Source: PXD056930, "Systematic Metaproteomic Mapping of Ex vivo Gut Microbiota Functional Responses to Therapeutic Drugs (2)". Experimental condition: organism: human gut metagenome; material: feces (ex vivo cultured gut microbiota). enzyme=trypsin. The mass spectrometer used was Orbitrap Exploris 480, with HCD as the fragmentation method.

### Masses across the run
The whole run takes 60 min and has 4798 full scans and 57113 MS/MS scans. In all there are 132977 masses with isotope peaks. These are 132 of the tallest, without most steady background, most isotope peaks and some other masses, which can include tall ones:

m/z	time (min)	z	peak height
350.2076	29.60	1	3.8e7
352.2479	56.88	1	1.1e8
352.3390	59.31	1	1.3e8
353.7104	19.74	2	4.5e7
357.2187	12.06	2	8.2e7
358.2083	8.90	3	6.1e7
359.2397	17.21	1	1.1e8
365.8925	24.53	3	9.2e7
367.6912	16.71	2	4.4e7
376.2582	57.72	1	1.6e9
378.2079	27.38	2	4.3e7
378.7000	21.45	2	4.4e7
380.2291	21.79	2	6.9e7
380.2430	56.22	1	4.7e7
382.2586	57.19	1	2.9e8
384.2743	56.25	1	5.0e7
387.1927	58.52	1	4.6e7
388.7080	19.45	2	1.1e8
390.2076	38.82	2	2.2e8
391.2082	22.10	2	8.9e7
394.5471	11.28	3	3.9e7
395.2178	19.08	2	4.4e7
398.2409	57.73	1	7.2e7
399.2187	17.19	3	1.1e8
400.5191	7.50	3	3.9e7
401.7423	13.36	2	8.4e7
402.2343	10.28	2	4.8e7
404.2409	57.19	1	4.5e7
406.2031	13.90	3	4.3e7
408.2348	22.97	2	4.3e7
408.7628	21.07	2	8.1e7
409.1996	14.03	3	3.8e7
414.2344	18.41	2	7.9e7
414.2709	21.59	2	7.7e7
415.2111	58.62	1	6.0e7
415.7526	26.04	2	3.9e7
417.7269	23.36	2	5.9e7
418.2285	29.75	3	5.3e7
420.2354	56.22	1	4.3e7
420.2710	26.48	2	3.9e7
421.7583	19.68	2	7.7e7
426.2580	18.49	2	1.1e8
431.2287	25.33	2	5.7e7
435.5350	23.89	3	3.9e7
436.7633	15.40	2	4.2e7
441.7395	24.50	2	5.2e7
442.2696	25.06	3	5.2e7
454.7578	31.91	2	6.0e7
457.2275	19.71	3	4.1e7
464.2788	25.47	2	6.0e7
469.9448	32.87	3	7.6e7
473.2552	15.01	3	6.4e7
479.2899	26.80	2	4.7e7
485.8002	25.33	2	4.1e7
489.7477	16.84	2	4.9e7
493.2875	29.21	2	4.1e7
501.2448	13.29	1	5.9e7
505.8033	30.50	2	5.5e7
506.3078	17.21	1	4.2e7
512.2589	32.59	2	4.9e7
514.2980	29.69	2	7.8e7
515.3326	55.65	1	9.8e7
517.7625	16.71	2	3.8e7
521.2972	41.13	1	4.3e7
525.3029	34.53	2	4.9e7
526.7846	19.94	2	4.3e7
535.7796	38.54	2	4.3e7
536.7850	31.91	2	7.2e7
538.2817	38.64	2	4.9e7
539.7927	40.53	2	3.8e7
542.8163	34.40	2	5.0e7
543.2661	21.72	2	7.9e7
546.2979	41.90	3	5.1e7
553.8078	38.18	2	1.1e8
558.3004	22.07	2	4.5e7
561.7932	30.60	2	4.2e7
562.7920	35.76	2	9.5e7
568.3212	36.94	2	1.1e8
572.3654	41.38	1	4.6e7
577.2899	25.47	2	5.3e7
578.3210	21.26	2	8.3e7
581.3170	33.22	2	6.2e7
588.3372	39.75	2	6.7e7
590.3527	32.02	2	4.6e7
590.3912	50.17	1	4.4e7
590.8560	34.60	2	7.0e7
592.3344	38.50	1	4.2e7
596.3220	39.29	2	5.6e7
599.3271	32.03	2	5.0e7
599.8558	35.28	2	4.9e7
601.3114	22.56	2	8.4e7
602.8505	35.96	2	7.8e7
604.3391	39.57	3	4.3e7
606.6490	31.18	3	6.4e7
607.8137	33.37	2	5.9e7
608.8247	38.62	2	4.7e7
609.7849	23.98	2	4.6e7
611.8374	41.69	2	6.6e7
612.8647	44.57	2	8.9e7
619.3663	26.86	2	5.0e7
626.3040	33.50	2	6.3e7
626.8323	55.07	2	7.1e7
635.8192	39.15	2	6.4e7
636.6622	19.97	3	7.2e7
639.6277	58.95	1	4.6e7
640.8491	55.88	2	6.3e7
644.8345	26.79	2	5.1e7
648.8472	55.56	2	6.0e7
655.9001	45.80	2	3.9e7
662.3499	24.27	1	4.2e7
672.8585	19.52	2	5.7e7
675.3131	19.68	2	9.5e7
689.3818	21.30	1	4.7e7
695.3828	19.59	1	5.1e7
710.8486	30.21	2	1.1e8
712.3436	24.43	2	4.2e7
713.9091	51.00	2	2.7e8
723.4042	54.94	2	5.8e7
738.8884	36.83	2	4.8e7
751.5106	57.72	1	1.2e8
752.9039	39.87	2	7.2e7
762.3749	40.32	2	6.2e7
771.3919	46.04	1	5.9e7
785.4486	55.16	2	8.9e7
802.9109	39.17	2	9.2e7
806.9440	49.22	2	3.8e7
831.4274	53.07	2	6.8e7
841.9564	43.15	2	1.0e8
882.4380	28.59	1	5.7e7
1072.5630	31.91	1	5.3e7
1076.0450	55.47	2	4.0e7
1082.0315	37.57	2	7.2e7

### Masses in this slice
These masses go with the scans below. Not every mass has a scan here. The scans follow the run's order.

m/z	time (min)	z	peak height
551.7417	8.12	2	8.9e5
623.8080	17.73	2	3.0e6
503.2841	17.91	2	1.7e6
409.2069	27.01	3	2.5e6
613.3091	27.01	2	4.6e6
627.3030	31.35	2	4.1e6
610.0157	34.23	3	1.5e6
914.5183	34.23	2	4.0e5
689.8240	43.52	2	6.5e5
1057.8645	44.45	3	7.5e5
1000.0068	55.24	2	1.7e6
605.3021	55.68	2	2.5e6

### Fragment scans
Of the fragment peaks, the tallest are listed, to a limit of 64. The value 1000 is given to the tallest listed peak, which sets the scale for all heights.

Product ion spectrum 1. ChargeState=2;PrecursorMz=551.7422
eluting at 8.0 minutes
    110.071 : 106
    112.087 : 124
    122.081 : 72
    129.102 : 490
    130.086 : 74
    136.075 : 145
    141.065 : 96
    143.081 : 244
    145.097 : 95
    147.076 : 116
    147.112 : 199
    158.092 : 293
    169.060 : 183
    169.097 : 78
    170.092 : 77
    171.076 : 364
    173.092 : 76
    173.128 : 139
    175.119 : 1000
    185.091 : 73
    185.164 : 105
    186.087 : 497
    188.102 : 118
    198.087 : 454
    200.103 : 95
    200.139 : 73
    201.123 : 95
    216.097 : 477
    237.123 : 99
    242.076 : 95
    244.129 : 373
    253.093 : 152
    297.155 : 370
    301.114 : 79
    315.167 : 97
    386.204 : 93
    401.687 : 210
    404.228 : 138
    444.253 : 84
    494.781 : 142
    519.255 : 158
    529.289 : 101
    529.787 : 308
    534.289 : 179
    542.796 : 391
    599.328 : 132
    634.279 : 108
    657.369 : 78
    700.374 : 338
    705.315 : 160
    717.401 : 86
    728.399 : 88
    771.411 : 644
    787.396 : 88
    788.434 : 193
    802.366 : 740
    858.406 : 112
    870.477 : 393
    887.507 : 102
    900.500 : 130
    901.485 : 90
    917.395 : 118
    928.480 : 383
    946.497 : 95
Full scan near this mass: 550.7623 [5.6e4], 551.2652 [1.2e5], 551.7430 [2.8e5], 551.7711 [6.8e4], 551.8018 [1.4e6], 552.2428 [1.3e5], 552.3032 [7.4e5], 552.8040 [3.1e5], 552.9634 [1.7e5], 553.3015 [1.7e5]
Fragment assignments: 175.119 -> y1 | 404.228 -> y4 | 519.255 -> y5 | 634.279 -> y6 | 705.315 -> y7 | 802.366 -> y8 | 401.687 -> y8^2+ | 917.395 -> y9 | 186.087 -> b2 | 301.114 -> b3 | 169.060 -> b2-17 | 158.092 -> a2 | 112.087 -> R-17 immonium
Suggested sequence: NADPADDASAR (confidence 99%)

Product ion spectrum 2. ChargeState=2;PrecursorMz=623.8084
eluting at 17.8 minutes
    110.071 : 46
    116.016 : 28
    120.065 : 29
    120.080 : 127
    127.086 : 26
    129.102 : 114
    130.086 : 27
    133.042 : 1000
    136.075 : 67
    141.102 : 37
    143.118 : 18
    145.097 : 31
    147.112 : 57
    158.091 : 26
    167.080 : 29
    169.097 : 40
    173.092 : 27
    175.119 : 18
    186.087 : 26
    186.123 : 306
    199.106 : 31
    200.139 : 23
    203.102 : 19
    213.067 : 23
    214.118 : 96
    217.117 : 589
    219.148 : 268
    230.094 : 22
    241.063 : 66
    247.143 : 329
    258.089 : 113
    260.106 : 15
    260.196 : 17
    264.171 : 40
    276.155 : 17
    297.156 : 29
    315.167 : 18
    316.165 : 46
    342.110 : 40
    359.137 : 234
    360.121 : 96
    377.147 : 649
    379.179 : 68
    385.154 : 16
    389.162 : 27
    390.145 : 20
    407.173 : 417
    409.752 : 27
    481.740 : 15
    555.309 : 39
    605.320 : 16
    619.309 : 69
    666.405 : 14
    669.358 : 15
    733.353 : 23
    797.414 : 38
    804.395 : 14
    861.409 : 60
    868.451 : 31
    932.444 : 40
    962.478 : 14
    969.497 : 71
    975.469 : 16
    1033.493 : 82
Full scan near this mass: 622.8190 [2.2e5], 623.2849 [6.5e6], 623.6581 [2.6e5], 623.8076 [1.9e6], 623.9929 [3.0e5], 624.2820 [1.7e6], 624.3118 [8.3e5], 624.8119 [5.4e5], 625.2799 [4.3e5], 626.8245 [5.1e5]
Fragment assignments: 147.112 -> y1 | 260.196 -> y2 | 619.309 -> y5 | 733.353 -> y6 | 804.395 -> y7 | 861.409 -> y8 | 932.444 -> y9 | 1033.493 -> y10 | 214.118 -> b2 | 315.167 -> b3 | 129.102 -> y1-18 | 130.086 -> y1-17 | 555.309 -> y5-64 | 669.358 -> y6-64 | 797.414 -> y8-64 | 868.451 -> y9-64 | 969.497 -> y10-64 | 297.156 -> b3-18 | 186.123 -> a2
Suggested sequence: NVTAGANPM(+15.99)DLK (confidence 90%)

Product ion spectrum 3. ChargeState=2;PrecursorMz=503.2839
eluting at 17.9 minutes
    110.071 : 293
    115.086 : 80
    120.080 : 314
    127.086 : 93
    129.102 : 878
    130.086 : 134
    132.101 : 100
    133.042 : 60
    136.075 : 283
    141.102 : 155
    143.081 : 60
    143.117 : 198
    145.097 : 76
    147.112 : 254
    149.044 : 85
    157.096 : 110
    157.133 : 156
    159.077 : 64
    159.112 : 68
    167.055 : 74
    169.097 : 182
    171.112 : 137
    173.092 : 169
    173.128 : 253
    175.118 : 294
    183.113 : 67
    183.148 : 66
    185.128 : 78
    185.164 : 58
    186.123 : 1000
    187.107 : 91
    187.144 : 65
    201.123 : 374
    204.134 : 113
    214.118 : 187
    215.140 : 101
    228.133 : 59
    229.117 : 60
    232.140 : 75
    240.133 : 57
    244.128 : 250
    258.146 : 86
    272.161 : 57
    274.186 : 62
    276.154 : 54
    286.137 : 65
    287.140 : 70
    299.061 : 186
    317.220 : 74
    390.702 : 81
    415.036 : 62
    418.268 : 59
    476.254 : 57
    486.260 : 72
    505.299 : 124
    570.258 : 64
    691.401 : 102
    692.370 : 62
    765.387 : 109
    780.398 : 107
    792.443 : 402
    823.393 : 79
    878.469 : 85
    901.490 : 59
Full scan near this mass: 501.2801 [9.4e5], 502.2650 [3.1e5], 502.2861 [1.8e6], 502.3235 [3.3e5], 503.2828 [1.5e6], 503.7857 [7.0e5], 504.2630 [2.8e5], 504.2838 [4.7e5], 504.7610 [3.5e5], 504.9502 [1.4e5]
Fragment assignments: 147.112 -> y1 | 204.134 -> y2 | 317.220 -> y3 | 418.268 -> y4 | 505.299 -> y5 | 691.401 -> y7 | 792.443 -> y8 | 214.118 -> b2 | 129.102 -> y1-18 | 130.086 -> y1-17 | 187.107 -> y2-17 | 186.123 -> a2 | 272.161 -> internal TLG
Suggested sequence: NVTSVSTLGK (confidence 99%)

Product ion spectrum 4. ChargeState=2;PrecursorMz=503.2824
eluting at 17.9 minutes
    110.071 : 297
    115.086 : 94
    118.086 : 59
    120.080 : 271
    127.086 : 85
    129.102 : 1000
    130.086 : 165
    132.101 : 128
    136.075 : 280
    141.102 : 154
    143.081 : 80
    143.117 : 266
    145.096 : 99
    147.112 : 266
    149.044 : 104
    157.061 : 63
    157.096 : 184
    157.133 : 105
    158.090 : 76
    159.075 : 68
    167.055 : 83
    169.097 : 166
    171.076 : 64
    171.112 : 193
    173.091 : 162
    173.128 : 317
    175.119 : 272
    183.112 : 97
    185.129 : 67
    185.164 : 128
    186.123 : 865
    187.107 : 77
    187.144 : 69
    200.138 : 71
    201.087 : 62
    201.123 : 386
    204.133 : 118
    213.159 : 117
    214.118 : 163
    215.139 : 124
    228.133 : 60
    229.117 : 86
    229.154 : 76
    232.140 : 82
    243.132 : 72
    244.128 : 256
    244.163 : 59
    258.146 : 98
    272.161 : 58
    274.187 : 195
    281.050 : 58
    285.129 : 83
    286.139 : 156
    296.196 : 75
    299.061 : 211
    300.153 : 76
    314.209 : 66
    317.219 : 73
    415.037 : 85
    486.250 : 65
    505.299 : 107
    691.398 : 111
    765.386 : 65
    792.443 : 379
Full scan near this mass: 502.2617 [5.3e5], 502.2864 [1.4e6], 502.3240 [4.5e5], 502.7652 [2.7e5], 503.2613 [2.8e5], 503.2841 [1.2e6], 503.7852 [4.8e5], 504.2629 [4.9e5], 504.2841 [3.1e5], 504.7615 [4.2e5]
Same precursor as scan 3 and at about the same time. The peaks in common include scan 3's b2, y1, y2, y3, y5, y7 and y8.
Fragment assignments: 147.112 -> y1 | 204.133 -> y2 | 317.219 -> y3 | 505.299 -> y5 | 691.398 -> y7 | 792.443 -> y8 | 214.118 -> b2 | 129.102 -> y1-18 | 130.086 -> y1-17 | 187.107 -> y2-17 | 186.123 -> a2 | 272.161 -> internal TLG
Suggested sequence: NVTSVSTLGK (confidence 99%)

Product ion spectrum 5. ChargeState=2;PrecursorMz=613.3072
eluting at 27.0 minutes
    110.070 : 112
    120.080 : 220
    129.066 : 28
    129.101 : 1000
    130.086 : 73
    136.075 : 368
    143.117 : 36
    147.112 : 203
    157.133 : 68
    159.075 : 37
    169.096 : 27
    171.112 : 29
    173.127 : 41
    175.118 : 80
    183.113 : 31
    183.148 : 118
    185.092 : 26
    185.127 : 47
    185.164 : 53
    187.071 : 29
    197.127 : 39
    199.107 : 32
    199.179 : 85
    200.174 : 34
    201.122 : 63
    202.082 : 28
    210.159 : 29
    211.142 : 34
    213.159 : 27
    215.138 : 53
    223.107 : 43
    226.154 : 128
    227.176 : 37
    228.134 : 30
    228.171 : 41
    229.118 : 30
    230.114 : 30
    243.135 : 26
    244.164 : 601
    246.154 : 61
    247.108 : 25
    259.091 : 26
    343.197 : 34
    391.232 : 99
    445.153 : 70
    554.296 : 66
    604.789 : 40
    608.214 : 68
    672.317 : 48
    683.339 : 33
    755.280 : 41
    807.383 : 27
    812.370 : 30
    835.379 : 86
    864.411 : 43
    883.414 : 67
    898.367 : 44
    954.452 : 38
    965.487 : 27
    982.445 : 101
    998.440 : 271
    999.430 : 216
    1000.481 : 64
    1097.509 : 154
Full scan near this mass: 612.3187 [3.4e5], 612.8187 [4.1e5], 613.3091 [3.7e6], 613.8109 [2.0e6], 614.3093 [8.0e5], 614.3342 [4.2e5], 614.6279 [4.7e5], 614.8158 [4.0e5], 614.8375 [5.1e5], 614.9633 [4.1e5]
Fragment assignments: 147.112 -> y1 | 244.164 -> y2 | 391.232 -> y3 | 554.296 -> y4 | 683.339 -> y5 | 812.370 -> y6 | 883.414 -> y7 | 998.440 -> y8 | 1097.509 -> y9 | 228.171 -> b2 | 343.197 -> b3 | 672.317 -> b6 | 835.379 -> b7 | 982.445 -> b8 | 129.101 -> y1-18 | 130.086 -> y1-17 | 226.154 -> y2-18 | 210.159 -> b2-18 | 211.142 -> b2-17 | 200.174 -> a2 | 807.383 -> a7 | 954.452 -> a8 | 604.789 -> precursor-17^2+ | 159.075 -> internal DA-28 | 187.071 -> internal DA | 259.091 -> internal EE | 445.153 -> internal DAEE | 120.080 -> F immonium | 136.075 -> Y immonium
Suggested sequence: KVDAEEYFPK (confidence 99%)

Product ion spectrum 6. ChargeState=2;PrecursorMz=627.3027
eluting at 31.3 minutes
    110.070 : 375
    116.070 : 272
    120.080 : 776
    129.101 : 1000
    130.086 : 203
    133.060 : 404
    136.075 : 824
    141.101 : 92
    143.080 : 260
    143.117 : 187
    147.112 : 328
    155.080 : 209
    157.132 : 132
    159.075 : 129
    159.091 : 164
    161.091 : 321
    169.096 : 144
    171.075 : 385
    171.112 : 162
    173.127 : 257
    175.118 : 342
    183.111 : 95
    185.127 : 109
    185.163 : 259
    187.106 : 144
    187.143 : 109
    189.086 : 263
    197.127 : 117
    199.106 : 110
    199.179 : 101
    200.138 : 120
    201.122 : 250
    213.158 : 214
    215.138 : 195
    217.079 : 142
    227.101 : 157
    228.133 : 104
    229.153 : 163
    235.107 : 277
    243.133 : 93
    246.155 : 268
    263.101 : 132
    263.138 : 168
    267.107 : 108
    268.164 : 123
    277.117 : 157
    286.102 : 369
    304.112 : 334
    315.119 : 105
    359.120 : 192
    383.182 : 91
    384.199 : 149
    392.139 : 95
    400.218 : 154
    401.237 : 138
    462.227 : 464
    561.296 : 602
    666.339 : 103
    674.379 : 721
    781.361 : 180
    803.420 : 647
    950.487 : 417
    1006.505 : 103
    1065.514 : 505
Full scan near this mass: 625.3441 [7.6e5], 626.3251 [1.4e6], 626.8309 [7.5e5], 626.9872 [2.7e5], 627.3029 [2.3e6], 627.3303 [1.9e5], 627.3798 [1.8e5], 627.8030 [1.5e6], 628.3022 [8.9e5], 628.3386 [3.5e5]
Fragment assignments: 175.118 -> y1 | 246.155 -> y2 | 462.227 -> y4 | 561.296 -> y5 | 674.379 -> y6 | 803.420 -> y7 | 950.487 -> y8 | 1065.514 -> y9 | 189.086 -> b2 | 304.112 -> b3 | 171.075 -> b2-18 | 286.102 -> b3-18 | 161.091 -> a2 | 120.080 -> F immonium
Suggested sequence: STDFELVSEAR (confidence 99%)

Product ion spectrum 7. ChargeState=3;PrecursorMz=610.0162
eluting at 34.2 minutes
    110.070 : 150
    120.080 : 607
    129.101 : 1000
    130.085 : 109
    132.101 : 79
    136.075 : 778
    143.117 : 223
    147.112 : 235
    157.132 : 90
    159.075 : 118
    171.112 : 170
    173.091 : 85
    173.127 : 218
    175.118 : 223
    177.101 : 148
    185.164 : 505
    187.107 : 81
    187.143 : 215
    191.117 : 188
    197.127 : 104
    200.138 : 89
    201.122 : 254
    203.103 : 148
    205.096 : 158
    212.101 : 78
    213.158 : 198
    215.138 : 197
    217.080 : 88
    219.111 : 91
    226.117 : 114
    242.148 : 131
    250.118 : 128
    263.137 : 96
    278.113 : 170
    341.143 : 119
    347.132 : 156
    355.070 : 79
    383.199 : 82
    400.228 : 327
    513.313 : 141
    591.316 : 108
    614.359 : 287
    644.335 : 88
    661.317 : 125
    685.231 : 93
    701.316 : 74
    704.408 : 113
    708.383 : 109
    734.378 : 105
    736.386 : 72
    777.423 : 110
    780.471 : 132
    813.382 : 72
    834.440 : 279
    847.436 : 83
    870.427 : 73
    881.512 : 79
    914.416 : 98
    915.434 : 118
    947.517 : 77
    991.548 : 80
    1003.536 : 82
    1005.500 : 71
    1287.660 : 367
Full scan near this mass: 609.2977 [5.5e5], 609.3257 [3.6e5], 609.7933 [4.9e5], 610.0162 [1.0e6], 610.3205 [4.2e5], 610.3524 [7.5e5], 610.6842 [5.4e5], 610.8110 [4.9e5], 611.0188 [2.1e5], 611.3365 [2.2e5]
Fragment assignments: 175.118 -> y1 | 400.228 -> y3 | 513.313 -> y4 | 614.359 -> y5 | 777.423 -> y6 | 834.440 -> y7 | 947.517 -> y8 | 1287.660 -> y12 | 644.335 -> y12^2+ | 708.383 -> y13^2+ | 213.158 -> b2 | 881.512 -> b9 | 383.199 -> y3-17 | 185.164 -> a2 | 226.117 -> internal PGA | 341.143 -> internal PGAD | 136.075 -> Y immonium
Suggested sequence: VLTVKPGADLGYTLPQR (confidence 99%)

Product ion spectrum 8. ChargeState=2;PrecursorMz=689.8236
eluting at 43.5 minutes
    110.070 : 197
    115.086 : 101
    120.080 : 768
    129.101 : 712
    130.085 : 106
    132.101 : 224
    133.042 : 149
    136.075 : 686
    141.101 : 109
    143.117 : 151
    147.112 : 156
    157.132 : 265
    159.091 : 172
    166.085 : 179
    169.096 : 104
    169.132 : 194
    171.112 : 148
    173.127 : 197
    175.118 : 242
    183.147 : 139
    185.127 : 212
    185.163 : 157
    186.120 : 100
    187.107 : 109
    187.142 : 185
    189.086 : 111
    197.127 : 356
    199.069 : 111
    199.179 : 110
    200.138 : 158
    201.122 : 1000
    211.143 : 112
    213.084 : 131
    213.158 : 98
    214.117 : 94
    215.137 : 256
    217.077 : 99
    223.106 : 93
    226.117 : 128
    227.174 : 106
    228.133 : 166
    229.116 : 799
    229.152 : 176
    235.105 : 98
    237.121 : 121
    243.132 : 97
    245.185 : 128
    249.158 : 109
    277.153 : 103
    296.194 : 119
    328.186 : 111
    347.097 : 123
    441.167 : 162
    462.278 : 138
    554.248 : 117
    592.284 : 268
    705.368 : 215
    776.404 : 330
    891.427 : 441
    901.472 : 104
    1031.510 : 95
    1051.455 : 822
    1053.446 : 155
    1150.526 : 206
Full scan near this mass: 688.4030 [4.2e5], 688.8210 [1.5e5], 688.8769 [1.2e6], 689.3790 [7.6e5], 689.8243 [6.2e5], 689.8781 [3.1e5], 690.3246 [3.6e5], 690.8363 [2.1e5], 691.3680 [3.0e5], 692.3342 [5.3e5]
Fragment assignments: 175.118 -> y1 | 592.284 -> y5 | 705.368 -> y6 | 776.404 -> y7 | 891.427 -> y8 | 1051.455 -> y9 | 1150.526 -> y10 | 229.116 -> b2 | 328.186 -> b3 | 201.122 -> a2 | 347.097 -> internal C(+57.02)DA | 133.042 -> C(cam) immonium
Suggested sequence: DLVC(+57.02)DAINTAMR (confidence 99%)

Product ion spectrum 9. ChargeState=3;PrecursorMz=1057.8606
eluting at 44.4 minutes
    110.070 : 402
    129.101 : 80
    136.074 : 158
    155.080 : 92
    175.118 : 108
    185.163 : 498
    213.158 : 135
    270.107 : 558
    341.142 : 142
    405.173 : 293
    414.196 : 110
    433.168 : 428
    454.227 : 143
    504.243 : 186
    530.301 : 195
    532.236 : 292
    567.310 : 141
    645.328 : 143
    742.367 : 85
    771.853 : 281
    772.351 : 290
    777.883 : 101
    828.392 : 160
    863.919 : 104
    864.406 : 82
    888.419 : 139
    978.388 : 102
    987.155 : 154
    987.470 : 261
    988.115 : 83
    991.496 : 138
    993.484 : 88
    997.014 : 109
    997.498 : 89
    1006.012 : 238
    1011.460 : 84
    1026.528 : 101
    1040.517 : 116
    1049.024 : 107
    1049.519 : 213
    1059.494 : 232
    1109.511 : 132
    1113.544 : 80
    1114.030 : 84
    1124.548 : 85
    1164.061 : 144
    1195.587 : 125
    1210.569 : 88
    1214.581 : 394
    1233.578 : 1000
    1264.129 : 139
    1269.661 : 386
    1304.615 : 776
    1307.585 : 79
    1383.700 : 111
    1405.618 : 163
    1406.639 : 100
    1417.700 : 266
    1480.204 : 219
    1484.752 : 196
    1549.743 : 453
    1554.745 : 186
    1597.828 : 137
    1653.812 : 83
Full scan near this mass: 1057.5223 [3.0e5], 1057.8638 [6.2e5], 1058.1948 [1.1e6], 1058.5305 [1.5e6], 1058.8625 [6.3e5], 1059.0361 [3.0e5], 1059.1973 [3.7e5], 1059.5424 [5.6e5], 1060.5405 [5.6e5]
Fragment assignments: 175.118 -> y1 | 530.301 -> y5 | 888.419 -> y9 | 1233.578 -> y12 | 1304.615 -> y13 | 1417.700 -> y14 | 1554.745 -> y15 | 777.883 -> y15^2+ | 1653.812 -> y16 | 991.496 -> y20^2+ | 1049.024 -> y21^2+ | 1113.544 -> y22^2+ | 1164.061 -> y23^2+ | 1214.581 -> y24^2+ | 1480.204 -> y29^2+ | 213.158 -> b2 | 645.328 -> b6 | 1405.618 -> b14 | 1264.129 -> b25^2+ | 1040.517 -> y21-17^2+ | 185.163 -> a2 | 155.080 -> internal PG | 270.107 -> internal PGD | 433.168 -> internal PGDY | 532.236 -> internal PGDYV | 110.070 -> H immonium | 136.074 -> Y immonium | 1049.519 -> y21^2+ isotope
Suggested sequence: VIPGDYVTTEDGTGIVHIAPTFGADDANVAR (confidence 99%)

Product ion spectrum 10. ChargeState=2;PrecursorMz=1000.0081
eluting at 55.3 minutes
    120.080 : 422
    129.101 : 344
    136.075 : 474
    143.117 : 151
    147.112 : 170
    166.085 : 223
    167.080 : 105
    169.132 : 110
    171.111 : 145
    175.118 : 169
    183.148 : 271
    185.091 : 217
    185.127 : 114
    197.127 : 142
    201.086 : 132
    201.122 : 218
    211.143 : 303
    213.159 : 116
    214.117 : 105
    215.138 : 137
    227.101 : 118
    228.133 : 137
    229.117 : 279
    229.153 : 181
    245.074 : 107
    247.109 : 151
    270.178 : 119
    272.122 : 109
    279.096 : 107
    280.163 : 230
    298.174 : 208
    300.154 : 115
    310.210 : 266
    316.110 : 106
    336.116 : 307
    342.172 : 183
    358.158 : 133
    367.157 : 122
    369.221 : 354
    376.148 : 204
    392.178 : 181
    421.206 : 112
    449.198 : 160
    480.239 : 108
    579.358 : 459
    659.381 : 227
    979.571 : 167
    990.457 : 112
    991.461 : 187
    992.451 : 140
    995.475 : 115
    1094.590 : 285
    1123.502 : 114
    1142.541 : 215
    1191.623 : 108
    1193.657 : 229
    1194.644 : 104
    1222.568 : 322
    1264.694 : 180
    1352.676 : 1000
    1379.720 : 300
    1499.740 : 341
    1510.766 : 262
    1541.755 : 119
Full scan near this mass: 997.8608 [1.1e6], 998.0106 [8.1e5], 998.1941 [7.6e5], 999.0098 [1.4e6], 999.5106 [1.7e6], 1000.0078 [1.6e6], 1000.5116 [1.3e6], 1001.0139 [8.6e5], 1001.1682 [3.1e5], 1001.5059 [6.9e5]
Fragment assignments: 175.118 -> y1 | 369.221 -> y3 | 579.358 -> y5 | 979.571 -> y8 | 1094.590 -> y9 | 1193.657 -> y10 | 1264.694 -> y11 | 1379.720 -> y12 | 1510.766 -> y13 | 247.109 -> b2 | 376.148 -> b3
Suggested sequence: VM(+15.99)ELMDAVDTWIPLPPR (confidence 99%)

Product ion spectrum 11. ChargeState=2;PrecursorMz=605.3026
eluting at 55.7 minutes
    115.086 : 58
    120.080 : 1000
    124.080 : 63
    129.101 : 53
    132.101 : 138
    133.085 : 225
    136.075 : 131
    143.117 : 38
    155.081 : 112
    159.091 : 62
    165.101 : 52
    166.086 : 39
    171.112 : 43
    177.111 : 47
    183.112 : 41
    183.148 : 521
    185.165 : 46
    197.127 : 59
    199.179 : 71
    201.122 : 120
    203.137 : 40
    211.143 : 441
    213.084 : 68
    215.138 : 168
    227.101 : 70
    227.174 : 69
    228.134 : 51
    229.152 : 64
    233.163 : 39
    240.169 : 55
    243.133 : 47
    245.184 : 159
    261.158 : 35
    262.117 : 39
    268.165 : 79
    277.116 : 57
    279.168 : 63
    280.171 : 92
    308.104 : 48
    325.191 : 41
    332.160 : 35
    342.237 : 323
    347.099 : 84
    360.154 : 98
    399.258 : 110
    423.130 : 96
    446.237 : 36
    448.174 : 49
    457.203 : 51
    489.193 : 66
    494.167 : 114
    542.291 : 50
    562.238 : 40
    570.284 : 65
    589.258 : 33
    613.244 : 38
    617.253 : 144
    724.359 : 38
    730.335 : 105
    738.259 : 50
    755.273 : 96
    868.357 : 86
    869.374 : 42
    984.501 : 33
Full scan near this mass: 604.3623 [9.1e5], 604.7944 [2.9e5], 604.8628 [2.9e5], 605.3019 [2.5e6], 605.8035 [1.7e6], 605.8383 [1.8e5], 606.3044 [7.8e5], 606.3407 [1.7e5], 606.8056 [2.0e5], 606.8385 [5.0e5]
Fragment assignments: 132.101 -> y1 | 245.184 -> y2 | 342.237 -> y3 | 308.104 -> b2 | 423.130 -> b3 | 494.167 -> b4 | 755.273 -> b6 | 868.357 -> b7 | 227.174 -> y2-18 | 347.099 -> internal C(+57.02)DA | 446.237 -> internal AFNI | 120.080 -> F immonium
Suggested sequence: FC(+57.02)DAFNIPLL (confidence 99%)

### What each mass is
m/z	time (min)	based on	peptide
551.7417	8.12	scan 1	NADPADDASAR
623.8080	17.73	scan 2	NVTAGANPM(+15.99)DLK
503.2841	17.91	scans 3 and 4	NVTSVSTLGK
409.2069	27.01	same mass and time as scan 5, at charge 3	KVDAEEYFPK
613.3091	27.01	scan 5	KVDAEEYFPK
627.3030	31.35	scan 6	STDFELVSEAR
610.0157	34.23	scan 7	VLTVKPGADLGYTLPQR
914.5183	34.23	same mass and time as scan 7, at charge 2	VLTVKPGADLGYTLPQR
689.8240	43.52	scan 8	DLVC(+57.02)DAINTAMR
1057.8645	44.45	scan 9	VIPGDYVTTEDGTGIVHIAPTFGADDANVAR
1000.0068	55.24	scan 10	VM(+15.99)ELMDAVDTWIPLPPR
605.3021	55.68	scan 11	FC(+57.02)DAFNIPLL